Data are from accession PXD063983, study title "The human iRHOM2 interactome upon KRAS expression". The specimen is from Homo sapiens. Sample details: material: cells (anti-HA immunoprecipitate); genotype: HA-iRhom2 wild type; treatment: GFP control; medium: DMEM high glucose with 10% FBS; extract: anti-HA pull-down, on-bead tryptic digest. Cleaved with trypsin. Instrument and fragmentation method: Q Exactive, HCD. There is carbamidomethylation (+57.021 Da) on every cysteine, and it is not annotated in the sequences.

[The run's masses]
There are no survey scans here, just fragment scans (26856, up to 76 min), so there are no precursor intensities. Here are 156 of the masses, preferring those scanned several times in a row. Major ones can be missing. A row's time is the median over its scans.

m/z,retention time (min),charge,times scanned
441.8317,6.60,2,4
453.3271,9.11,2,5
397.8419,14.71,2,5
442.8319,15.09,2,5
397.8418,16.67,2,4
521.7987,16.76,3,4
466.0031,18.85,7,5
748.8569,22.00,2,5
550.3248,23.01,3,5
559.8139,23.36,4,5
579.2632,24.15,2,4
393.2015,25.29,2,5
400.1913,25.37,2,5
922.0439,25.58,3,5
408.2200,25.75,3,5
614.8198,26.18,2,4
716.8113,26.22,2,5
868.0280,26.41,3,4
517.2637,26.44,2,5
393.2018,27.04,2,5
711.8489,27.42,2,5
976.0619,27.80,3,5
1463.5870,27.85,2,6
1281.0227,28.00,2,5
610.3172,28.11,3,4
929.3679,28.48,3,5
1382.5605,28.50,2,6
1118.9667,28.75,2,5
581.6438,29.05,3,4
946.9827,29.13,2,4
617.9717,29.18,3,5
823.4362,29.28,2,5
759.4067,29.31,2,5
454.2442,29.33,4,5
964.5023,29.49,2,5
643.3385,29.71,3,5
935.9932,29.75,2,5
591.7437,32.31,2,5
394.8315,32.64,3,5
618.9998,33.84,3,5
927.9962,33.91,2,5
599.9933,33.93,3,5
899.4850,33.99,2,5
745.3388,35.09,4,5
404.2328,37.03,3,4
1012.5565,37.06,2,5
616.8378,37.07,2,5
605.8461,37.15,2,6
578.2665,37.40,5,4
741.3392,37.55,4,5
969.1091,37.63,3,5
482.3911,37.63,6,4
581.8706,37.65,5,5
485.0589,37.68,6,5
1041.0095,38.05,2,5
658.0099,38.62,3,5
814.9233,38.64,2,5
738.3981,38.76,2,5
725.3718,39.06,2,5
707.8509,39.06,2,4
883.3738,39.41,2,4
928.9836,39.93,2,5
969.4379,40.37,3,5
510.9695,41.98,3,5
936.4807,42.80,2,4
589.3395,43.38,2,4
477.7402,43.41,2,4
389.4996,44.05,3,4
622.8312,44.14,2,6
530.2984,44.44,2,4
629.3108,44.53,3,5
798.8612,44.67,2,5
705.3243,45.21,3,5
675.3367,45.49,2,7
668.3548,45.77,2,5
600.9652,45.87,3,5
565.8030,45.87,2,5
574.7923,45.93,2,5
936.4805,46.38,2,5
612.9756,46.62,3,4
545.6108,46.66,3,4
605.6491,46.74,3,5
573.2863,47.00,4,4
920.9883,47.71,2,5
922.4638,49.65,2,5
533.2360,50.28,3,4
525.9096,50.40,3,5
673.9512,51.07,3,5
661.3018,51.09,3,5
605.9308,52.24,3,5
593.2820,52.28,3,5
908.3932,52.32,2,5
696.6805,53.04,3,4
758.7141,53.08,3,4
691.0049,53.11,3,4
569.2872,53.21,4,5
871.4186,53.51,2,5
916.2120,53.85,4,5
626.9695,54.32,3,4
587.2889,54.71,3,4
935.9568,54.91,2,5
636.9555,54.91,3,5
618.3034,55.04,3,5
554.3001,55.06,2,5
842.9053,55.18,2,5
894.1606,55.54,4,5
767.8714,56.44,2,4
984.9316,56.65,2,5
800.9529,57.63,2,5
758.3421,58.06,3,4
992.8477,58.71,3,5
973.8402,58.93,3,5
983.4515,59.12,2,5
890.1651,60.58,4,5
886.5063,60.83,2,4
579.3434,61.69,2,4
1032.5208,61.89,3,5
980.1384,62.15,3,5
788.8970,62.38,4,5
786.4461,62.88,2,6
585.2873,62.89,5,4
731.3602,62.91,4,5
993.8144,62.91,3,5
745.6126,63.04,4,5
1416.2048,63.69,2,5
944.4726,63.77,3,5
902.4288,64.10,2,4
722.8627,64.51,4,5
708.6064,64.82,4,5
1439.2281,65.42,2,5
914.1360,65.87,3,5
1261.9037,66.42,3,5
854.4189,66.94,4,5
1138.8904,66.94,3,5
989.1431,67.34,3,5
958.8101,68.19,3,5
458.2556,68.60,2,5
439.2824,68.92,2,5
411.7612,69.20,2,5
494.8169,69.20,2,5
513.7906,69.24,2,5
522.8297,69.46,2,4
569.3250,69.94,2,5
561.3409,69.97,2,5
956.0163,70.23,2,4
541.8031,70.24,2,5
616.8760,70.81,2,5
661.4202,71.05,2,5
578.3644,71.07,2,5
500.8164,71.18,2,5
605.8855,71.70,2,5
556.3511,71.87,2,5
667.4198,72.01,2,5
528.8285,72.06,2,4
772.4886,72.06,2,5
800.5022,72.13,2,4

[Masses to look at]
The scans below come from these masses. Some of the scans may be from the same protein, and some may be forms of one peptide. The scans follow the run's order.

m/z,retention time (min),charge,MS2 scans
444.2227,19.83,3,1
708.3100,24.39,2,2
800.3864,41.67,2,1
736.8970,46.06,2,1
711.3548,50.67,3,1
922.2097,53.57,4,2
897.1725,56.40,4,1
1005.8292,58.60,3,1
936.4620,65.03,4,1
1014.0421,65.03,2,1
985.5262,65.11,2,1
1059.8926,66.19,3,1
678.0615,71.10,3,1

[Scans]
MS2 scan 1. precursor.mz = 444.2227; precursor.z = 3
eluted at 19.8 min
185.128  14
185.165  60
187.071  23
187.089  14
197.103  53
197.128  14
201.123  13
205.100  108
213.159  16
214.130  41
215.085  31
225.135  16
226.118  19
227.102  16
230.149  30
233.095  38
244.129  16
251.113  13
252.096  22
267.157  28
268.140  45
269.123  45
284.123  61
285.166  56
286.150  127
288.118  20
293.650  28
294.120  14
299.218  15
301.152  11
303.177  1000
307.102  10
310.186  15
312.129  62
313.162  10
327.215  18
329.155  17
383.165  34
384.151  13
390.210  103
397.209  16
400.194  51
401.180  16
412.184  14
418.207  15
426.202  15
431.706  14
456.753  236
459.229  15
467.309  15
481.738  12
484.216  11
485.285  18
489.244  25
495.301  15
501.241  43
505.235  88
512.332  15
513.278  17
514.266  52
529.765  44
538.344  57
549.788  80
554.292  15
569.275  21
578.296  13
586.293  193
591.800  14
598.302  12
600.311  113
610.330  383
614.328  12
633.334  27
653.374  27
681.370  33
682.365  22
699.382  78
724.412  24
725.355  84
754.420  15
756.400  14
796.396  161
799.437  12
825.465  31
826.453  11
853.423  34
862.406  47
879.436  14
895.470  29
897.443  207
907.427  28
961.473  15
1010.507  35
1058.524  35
Possible identities:
* MTADGRLPADQR: 0.99
Identified fragments: internal AD 187.071 | a2 205.100 | internal GR 214.130 | b2-H2O 215.085 | b2 233.095 | internal PAD 284.123 | y2-H2O 285.166 | y2-NH3 286.150 | internal TAD 288.118 | y5(2+) 293.650 | y2 303.177 | internal GRL 327.215 | internal DGR 329.155 | internal LPAD 397.209 | y3-H2O 400.194 | y3-NH3 401.180 | internal PADQ 412.184 | y3 418.207 | y8(2+) 456.753 | y4 489.244 | y9(2+) 514.266 | y10(2+) 549.788 | y5-NH3 569.275 | y5 586.293 | y11-NH3(2+) 591.800 | y11(2+) 600.311 | y6-H2O 681.370 | y6 699.382 | y8-NH3 895.470 | y9-NH3 1010.507

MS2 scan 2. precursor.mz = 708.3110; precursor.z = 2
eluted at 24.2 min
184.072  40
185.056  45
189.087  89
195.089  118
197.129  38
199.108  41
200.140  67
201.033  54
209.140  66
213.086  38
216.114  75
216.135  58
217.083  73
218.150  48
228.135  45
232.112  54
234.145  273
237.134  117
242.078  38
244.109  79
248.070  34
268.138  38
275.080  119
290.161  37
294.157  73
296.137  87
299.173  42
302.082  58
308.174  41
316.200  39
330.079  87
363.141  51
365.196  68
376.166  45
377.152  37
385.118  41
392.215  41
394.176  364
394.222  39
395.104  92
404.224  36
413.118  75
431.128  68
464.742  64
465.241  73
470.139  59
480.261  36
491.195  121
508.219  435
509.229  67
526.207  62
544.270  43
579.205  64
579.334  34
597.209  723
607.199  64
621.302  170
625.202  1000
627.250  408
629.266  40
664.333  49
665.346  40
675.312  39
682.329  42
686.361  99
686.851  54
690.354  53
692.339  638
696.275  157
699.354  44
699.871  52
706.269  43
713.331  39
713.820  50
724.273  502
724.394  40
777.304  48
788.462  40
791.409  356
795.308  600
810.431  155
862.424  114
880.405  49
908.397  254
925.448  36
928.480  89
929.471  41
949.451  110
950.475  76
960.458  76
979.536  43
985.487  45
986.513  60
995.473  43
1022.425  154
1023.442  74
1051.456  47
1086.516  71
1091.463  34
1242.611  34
Possible identities: unidentified

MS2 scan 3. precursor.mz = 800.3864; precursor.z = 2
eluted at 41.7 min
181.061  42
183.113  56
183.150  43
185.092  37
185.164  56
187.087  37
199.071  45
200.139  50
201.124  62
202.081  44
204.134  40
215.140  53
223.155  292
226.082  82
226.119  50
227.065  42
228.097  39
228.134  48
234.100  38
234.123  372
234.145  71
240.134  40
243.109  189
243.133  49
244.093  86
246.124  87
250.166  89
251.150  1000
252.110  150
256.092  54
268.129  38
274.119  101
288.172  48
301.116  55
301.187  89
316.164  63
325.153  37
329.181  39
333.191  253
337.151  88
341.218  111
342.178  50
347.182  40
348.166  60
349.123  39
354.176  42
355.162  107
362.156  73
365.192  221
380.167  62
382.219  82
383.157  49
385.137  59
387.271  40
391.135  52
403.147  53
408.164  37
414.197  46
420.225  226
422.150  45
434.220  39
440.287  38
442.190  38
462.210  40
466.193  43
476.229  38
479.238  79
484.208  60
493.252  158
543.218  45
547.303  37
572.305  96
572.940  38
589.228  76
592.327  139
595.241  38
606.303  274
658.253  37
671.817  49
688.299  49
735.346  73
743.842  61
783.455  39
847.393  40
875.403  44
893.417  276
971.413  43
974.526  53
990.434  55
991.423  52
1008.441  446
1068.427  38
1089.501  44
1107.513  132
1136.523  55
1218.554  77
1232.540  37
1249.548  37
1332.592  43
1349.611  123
Possible identities:
* LHNQVN[Deamidated]GTEWSWK: 0.99
Identified fragments: internal QV-CO 200.139 | a2 223.155 | internal QV 228.134 | internal NQ 243.109 | internal WS-CO 246.124 | b2 251.150 | internal HN 252.110 | internal WS 274.119 | y2-NH3 316.164 | y2 333.191 | internal NQV 342.178 | b3-H2O 347.182 | b3-NH3 348.166 | b6(2+) 354.176 | b3 365.192 | internal HNQ 380.167 | internal N[Deamidated]GTE 403.147 | y3 420.225 | b4-NH3 476.229 | internal HNQV 479.238 | b4 493.252 | b5 592.327 | y4 606.303 | y5 735.346 | y12(2+) 743.842 | y7-H2O 875.403 | y7 893.417 | y8-H2O 990.434 | y8-NH3 991.423 | y8 1008.441 | y9-H2O 1089.501 | y9 1107.513 | y10-NH3 1218.554 | b11-H2O 1249.548 | y11-NH3 1332.592 | y11 1349.611

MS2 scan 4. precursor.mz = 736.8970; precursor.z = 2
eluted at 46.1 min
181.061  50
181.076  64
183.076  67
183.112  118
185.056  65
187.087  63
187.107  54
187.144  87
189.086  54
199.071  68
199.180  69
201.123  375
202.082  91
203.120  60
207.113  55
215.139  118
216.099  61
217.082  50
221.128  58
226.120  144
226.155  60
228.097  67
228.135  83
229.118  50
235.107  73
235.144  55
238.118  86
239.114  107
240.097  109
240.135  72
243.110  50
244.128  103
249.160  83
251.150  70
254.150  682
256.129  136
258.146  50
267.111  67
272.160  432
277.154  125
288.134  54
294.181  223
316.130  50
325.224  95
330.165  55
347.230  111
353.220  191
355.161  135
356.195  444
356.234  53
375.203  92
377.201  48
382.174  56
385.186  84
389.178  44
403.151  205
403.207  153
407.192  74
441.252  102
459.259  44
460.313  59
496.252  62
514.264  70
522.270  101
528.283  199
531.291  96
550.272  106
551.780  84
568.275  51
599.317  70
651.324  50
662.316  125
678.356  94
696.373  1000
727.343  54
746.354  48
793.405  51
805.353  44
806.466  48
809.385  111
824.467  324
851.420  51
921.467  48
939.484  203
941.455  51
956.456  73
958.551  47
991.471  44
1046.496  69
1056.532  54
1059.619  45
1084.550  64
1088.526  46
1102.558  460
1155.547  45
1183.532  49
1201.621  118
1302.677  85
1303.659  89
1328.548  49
Possible identities:
* AVTVYDKPASFFK: 0.99
Identified fragments: internal VT-H2O 183.112 | internal VT 201.123 | internal SF-CO 207.113 | internal KP 226.155 | internal SF 235.107 | internal PAS-H2O 238.118 | internal DK 244.128 | b3-H2O 254.150 | internal PAS 256.129 | b3 272.160 | y2-NH3 277.154 | y2 294.181 | b4-H2O 353.220 | internal SFF 382.174 | internal YDK 407.192 | y3 441.252 | y4 528.283 | y9(2+) 551.780 | y5 599.317 | y6-H2O 678.356 | y6 696.373 | y7-H2O 806.466 | y7 824.467 | y8-H2O 921.467 | y8 939.484 | y9-H2O 1084.550 | y9 1102.558 | y10 1201.621 | y11 1302.677

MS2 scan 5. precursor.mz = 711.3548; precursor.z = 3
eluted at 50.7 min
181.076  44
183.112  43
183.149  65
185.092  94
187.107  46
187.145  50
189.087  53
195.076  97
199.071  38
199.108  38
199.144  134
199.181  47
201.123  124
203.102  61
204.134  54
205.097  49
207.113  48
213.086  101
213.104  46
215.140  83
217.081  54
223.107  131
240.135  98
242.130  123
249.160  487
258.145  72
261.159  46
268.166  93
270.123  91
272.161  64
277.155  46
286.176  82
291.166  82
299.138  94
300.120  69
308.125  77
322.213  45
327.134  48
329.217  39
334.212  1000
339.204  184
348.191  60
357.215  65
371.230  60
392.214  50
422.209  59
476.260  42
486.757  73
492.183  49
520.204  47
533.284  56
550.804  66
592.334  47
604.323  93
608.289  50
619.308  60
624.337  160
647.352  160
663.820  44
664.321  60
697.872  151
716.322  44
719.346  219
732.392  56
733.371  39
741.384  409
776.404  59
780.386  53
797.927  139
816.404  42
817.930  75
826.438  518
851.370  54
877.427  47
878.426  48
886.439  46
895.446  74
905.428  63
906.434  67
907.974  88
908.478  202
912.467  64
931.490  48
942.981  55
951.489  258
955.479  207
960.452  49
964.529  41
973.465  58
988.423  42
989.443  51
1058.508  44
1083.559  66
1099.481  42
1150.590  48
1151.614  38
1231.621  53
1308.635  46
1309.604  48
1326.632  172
Possible identities:
* ETSYGLSFFKPRPGNFER: 0.90
Identified fragments: a2 203.102 | b2-H2O 213.086 | internal GLS-H2O 240.135 | internal GLS 258.145 | b3-H2O 300.120 | internal SYG 308.125 | internal LSF 348.191 | y8(2+) 486.757 | b5-H2O 520.204 | y9(2+) 550.804 | y10(2+) 624.337 | y11(2+) 697.872 | y6 719.346 | y12-H2O(2+) 732.392 | y12(2+) 741.384 | y13(2+) 797.927 | y14-NH3(2+) 817.930 | y14(2+) 826.438 | b16-NH3(2+) 906.434 | y15(2+) 907.974 | y16-NH3(2+) 942.981 | y16(2+) 951.489 | y8-NH3 955.479 | y9-NH3 1083.559

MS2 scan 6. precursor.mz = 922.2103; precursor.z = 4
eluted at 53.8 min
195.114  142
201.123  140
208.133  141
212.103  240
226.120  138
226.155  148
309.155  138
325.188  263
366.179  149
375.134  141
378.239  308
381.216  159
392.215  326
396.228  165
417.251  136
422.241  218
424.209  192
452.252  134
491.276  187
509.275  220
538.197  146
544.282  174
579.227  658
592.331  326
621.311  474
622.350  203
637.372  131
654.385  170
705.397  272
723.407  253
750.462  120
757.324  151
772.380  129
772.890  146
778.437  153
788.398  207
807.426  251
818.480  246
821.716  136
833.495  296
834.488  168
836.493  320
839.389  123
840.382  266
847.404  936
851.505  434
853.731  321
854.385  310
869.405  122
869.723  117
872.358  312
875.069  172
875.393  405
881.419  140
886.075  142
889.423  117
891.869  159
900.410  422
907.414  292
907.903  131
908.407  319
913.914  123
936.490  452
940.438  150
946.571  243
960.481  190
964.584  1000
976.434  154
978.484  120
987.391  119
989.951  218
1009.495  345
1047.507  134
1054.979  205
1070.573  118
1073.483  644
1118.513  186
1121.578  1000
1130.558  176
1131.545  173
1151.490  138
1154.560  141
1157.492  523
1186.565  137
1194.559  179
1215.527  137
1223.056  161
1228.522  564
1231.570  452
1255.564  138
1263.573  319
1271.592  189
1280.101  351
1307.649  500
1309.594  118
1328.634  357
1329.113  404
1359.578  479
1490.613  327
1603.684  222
Possible identities: unassigned

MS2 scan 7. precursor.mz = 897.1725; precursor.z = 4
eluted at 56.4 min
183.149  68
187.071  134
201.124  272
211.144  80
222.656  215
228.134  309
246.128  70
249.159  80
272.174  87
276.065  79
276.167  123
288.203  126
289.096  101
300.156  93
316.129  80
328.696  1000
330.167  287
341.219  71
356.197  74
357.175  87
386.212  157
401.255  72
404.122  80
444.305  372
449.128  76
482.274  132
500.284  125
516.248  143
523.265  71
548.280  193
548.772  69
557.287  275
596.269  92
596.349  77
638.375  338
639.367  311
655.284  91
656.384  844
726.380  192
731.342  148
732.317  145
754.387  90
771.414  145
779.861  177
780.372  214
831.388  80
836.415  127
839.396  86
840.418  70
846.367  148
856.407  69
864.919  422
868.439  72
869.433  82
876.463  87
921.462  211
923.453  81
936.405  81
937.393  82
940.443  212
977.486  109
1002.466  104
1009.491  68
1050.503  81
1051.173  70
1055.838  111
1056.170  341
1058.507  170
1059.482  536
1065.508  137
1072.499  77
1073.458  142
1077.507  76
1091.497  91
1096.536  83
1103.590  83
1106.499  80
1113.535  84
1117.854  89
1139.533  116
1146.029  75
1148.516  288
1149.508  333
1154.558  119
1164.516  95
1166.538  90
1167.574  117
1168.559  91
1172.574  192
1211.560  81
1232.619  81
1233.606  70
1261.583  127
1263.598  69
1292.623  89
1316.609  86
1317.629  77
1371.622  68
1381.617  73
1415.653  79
Possible identities:
* AVGEPM[Oxidation]RPLAEECCQLGLGLCDQVDDPDLRR: 0.90
Identified fragments: internal PL-CO 183.149 | internal GE 187.071 | internal PL 211.144 | y3(2+) 222.656 | b3 228.134 | internal CD 276.065 | internal CQ 289.096 | y5(2+) 328.696 | internal LGLG 341.219 | b4 357.175 | y6(2+) 386.212 | internal CDQ 404.122 | y3 444.305 | internal CCQ 449.128 | internal PDLR 482.274 | y9-H2O(2+) 548.280 | y9-NH3(2+) 548.772 | y9(2+) 557.287 | y5-H2O 638.375 | y5 656.384 | y6-NH3 754.387 | y6 771.414 | y13(2+) 779.861 | y14(2+) 836.415 | y15-NH3(2+) 856.407 | y15(2+) 864.919 | y16(2+) 921.462 | y18(2+) 1065.508 | y9-NH3 1096.536 | b11-CH4SO 1103.590 | b11 1167.574 | y10-NH3 1211.560 | b12-CH4SO 1232.619

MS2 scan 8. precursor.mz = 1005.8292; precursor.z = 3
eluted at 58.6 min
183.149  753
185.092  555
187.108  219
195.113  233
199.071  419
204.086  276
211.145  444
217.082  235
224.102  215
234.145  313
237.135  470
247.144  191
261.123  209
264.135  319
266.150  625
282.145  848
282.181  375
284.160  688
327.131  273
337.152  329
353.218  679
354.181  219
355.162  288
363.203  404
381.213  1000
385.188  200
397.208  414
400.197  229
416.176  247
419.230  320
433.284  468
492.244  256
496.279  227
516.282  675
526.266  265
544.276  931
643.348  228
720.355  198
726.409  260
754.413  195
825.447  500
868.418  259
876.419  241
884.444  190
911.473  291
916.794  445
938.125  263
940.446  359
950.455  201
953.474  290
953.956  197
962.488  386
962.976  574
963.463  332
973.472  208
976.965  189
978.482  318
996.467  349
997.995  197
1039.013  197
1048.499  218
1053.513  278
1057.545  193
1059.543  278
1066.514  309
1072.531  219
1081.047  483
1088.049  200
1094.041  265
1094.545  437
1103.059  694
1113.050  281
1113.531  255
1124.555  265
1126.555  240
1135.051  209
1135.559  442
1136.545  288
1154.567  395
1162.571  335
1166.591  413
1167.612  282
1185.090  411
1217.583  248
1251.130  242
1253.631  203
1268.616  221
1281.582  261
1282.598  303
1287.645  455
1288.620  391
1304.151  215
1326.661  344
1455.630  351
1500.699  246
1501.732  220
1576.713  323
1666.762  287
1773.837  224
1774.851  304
Possible identities:
* TGQEVVFVAEPDNKN[Deamidated]VYKFELDTSER: 0.70
* TGQEVVFVAEPDN[Deamidated]KNVYKFELDTSER: 0.05
Identified fragments, assuming the first: b4 416.176 | y4 492.244 | y6 720.355 | y16(2+) 978.482 | y8 996.467 | y9 1124.555 | y21(2+) 1251.130 | b22-H2O(2+) 1253.631 | y10 1287.645 | b23-H2O(2+) 1304.151 | y12 1501.732

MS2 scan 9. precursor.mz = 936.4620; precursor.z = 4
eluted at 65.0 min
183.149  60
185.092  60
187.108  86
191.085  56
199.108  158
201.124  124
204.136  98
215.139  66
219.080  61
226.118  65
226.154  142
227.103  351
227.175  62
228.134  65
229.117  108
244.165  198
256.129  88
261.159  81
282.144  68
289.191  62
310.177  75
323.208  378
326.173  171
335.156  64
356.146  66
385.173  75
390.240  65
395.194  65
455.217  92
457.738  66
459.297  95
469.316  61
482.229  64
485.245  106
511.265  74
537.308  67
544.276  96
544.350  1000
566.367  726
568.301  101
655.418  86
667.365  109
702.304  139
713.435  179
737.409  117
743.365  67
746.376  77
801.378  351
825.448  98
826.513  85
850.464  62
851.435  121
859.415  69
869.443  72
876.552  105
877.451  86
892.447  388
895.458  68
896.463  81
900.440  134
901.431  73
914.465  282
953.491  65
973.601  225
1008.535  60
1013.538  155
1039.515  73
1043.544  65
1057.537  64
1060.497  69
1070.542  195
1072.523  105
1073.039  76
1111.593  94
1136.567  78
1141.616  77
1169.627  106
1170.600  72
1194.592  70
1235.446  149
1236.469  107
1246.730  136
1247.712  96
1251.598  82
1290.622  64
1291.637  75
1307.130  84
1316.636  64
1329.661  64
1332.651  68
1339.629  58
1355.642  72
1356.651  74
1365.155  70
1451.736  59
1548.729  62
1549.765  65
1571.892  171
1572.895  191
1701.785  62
Possible identities:
* M[Oxidation]AKPEEVLVVEN[Deamidated]DQGEVVREFMKDTDSINLYK: 0.75
* M[Oxidation]AKPEEVLVVENDQGEVVREFMKDTDSINLYK via the M+1 peak: 0.10
Identified fragments, assuming the first: a2 191.085 | b2 219.080 | y2 310.177 | internal PEE 356.146 | b8(2+) 457.738 | y4 537.308 | internal PEEVL 568.301 | internal PEEVLV 667.365 | b6 702.304 | y6 737.409 | b7 801.378 | b8-CH4SO 850.464 | b23(3+) 892.447 | b8-H2O 896.463 | b8 914.465 | y8 953.491 | b9 1013.538 | y27(3+) 1057.537 | b19(2+) 1070.542 | y18(2+) 1072.523 | y19(2+) 1136.567 | y21(2+) 1251.598 | y22-H2O(2+) 1307.130 | b23-NH3(2+) 1329.661 | b12-NH3 1339.629 | b12 1356.651

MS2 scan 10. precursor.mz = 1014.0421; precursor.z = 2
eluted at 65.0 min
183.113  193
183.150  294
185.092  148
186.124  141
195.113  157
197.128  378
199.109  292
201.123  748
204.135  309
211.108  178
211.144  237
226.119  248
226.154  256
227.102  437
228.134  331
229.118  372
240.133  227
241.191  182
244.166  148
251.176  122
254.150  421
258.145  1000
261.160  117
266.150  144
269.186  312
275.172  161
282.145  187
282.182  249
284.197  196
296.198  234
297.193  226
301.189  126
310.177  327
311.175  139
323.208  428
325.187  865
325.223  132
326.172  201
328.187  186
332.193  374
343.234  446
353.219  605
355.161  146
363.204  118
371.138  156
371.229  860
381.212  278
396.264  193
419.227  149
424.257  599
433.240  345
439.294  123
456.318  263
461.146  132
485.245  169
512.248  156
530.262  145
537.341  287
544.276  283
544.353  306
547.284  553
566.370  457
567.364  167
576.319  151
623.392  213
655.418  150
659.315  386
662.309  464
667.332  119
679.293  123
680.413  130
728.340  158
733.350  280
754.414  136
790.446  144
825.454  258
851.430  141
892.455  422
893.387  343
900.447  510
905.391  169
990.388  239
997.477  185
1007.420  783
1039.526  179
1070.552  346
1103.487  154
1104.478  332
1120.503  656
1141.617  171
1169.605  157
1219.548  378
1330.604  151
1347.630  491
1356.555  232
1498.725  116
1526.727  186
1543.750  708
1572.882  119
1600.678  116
Possible identities: not identified

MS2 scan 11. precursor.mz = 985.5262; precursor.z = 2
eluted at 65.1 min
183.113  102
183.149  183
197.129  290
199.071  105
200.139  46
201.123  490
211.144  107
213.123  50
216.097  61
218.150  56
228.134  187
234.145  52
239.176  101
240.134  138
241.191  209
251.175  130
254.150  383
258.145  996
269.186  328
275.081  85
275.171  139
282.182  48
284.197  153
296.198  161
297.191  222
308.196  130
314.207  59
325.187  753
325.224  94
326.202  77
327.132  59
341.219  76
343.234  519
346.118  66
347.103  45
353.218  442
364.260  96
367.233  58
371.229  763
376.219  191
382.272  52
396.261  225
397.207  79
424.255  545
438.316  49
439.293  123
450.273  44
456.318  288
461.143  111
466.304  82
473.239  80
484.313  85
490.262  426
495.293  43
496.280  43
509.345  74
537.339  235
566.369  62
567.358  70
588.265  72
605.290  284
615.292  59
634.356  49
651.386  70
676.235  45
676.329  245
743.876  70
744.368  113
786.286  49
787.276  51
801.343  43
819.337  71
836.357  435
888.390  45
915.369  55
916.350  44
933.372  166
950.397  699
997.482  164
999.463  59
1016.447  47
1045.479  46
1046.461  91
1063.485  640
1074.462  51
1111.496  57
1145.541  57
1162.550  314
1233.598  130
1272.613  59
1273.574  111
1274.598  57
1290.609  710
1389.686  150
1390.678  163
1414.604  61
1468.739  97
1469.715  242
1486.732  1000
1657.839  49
Possible identities:
* ISLGLPVGAVINCADNTGAK: 0.99
Identified fragments: b2-H2O 183.113 | internal LP-CO 183.149 | internal PV 197.129 | y2-H2O 200.139 | b2 201.123 | internal LP 211.144 | internal NT 216.097 | y2 218.150 | internal IN 228.134 | internal PVG 254.150 | y3-NH3 258.145 | internal NC 275.081 | y3 275.171 | internal LGL 284.197 | b3-H2O 296.198 | b3 314.207 | internal PVGA 325.187 | internal GAVI 341.219 | a4 343.234 | internal NCA 346.118 | internal CAD 347.103 | b4-H2O 353.218 | internal GLPV 367.233 | b4 371.229 | y4 376.219 | internal PVGAV 424.255 | a5 456.318 | internal NCAD 461.143 | b5-H2O 466.304 | y5-NH3 473.239 | b5 484.313 | y5 490.262 | internal PVGAVI 537.339 | y6-NH3 588.265 | y6 605.290 | y7 676.329 | y15(2+) 743.876 | y8-NH3 819.337 | y8 836.357 | y9-NH3 933.372 | y9 950.397 | y10-H2O 1045.479 | y10-NH3 1046.461 | y10 1063.485 | y11 1162.550 | y12 1233.598 | y13-NH3 1273.574 | y13 1290.609 | y14 1389.686 | y14+i 1390.678 | y15-NH3 1469.715 | y15 1486.732

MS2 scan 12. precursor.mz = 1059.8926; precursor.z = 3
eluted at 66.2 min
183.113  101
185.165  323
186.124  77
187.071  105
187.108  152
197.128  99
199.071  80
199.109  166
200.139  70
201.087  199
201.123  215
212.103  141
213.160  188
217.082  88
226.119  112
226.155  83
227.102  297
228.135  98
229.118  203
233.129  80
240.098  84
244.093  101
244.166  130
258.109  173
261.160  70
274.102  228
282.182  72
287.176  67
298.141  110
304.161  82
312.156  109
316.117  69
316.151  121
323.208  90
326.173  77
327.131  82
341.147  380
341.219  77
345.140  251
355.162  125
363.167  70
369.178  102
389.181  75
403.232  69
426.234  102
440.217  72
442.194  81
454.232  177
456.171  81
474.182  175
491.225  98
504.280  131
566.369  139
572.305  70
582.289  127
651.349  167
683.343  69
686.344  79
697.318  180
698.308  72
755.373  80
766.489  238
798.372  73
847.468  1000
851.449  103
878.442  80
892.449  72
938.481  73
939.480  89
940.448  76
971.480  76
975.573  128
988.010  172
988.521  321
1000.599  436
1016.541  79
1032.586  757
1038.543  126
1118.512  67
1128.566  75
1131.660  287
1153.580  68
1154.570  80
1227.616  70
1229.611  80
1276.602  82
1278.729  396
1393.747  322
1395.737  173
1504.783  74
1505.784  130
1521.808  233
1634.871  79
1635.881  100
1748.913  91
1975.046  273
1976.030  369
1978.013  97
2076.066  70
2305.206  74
Possible identities: no reliable match

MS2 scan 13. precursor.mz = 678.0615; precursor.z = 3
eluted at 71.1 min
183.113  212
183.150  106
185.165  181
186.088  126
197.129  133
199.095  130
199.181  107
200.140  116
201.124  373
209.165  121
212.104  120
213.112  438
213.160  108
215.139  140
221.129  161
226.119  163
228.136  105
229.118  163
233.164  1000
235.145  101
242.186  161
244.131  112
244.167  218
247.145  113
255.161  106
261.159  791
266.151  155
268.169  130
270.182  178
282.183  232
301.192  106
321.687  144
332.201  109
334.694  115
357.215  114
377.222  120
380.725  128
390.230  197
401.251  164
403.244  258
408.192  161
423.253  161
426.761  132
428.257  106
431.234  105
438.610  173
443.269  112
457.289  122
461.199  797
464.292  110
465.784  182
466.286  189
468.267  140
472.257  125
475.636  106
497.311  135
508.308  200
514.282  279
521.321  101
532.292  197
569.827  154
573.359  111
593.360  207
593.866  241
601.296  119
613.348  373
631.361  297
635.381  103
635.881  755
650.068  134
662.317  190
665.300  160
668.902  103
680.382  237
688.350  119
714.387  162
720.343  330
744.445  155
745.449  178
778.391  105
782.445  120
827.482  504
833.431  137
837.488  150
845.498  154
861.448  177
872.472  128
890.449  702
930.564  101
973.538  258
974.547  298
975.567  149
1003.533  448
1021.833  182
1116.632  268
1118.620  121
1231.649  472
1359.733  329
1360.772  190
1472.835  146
Possible identities:
* FLVTVIKDLLGLCEQKR: 0.99
Identified fragments: a2 233.164 | b2 261.159 | internal IKD 357.215 | b4-H2O 443.269 | y11(2+) 680.382 | y5 720.343 | y6 833.431 | y7 890.449 | y8 1003.533 | y9 1116.632 | y10 1231.649 | y11 1359.733 | b13 1472.835

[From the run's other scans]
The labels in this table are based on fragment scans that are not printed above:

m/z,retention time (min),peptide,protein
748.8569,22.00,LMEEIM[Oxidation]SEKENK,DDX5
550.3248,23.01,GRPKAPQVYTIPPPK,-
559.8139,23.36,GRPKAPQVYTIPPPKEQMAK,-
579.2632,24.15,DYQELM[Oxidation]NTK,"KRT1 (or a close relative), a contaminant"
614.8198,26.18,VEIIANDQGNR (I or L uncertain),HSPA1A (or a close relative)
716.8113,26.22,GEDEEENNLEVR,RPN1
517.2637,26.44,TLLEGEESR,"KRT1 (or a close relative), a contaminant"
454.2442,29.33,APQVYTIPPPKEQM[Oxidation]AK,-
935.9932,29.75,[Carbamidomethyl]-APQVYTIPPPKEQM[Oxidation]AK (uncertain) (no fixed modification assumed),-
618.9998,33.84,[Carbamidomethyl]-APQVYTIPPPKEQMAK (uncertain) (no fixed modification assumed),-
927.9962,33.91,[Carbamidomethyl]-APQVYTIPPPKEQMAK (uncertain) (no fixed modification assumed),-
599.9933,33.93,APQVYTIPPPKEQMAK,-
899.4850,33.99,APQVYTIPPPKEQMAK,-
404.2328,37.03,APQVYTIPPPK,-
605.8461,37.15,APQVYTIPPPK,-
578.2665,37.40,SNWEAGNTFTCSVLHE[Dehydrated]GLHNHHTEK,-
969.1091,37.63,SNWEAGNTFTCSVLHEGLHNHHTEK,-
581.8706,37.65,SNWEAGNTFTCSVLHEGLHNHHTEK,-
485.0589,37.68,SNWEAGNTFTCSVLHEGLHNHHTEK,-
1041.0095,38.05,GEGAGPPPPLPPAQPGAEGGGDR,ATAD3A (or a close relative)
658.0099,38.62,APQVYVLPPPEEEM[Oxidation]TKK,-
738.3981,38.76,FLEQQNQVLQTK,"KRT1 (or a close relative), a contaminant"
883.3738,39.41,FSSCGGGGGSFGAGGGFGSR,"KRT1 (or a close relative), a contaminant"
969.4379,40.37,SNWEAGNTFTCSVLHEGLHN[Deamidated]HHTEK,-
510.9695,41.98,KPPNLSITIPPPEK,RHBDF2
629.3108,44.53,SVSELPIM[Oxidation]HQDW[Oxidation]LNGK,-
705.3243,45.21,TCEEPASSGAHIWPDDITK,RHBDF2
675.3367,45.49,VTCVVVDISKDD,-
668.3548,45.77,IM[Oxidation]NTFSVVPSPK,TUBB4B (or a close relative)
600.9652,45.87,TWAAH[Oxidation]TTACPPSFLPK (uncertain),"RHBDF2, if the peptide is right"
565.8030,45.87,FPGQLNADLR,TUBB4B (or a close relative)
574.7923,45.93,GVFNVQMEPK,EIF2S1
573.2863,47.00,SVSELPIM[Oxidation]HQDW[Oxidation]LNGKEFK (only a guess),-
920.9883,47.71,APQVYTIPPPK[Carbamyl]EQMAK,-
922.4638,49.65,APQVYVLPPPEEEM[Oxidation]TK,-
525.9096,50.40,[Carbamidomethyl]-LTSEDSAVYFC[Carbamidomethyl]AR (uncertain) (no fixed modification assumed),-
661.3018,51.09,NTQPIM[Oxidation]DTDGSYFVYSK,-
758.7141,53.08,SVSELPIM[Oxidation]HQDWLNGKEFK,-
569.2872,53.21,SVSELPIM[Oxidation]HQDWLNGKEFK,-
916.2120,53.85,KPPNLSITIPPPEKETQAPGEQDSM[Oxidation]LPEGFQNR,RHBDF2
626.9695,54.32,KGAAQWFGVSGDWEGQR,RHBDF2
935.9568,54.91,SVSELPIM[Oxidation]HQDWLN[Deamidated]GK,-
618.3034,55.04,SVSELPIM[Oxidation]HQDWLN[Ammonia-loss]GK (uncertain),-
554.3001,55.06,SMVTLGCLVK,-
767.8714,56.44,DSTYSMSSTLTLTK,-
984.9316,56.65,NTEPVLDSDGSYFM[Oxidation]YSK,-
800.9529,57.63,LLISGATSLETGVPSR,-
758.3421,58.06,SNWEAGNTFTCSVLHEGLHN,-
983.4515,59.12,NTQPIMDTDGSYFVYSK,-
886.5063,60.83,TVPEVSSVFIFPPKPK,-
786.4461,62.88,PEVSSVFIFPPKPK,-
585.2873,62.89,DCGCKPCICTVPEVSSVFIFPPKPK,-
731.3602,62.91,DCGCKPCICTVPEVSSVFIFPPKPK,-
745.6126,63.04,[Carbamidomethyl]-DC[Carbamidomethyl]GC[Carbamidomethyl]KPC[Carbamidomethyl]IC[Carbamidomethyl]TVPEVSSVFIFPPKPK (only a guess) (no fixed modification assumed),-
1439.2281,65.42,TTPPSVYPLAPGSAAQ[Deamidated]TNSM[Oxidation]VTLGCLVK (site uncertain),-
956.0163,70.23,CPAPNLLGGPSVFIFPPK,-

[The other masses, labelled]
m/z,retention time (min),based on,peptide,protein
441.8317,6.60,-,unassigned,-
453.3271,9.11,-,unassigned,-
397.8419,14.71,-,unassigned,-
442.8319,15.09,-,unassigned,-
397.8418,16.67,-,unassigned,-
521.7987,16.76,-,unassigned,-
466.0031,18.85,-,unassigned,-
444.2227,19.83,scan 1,MTADGRLPADQR,SLC25A11
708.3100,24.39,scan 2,unassigned,-
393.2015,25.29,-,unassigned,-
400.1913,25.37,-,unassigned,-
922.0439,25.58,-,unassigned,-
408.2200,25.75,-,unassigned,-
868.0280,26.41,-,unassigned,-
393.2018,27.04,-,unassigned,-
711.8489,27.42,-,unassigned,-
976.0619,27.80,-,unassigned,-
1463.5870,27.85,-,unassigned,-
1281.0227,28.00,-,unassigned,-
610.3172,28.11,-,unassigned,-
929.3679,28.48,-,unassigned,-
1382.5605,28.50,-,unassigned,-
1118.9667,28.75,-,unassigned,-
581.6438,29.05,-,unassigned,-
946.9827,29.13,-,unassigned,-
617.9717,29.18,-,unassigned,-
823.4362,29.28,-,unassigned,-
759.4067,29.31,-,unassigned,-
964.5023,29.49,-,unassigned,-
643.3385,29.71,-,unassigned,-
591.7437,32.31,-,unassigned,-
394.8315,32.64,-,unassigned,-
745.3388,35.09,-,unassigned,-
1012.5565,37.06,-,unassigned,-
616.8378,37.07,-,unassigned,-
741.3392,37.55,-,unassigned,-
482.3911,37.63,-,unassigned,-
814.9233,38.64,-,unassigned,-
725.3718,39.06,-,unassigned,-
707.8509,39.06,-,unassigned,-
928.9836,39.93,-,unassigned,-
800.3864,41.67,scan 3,LHNQVN[Deamidated]GTEWSWK,XPO1
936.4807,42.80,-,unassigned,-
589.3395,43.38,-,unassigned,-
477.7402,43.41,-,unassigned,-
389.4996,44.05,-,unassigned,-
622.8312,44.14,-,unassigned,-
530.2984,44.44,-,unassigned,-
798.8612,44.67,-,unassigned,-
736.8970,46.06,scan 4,AVTVYDKPASFFK,ALG1 (or a close relative)
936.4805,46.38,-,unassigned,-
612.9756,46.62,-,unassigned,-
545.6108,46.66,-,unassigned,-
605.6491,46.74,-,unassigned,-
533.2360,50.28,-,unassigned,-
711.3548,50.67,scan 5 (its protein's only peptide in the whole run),ETSYGLSFFKPRPGNFER,SAMM50 (rests on one peptide)
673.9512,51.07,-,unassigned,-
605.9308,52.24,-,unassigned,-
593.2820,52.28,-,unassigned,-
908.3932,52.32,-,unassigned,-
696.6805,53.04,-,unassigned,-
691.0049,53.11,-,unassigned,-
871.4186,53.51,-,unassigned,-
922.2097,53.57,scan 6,unassigned,-
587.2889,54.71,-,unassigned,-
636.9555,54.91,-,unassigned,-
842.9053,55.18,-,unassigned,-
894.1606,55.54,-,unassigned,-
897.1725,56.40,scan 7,AVGEPM[Oxidation]RPLAEECCQLGLGLCDQVDDPDLRR,IPO4
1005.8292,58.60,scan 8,TGQEVVFVAEPDNKN[Deamidated]VYKFELDTSER (uncertain),"RPN2, if the peptide is right"
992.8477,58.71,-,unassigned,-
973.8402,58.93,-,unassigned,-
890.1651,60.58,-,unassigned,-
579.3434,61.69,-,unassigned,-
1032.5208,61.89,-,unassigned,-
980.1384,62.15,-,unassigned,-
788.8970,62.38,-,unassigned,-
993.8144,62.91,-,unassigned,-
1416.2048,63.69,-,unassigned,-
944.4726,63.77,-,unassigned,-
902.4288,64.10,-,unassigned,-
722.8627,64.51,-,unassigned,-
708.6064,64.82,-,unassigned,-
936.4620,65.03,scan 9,M[Oxidation]AKPEEVLVVEN[Deamidated]DQGEVVREFMKDTDSINLYK (uncertain),XPO1
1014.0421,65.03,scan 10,unassigned,-
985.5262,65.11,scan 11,ISLGLPVGAVINCADNTGAK,RPL23
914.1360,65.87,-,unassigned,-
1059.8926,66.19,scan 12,unassigned,-
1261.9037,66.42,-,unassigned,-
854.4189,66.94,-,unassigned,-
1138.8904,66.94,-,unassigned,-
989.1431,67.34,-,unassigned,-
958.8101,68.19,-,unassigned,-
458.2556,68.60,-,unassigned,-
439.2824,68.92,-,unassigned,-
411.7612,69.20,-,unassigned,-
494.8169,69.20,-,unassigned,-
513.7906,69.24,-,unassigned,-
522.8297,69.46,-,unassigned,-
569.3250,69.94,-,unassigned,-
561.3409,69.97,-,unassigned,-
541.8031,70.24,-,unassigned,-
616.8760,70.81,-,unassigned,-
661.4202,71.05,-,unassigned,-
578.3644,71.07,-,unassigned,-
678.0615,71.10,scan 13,FLVTVIKDLLGLCEQKR,XPO1
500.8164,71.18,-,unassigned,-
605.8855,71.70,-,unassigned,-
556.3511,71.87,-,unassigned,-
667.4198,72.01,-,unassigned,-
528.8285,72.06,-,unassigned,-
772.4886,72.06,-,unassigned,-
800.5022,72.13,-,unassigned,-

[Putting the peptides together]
- Scans 3, 9 and 13: 3 peptides of Exportin-1 (XPO1, O14980). These scans cover residues 424-455, 480-492 and 516-532 of its 1071 residues.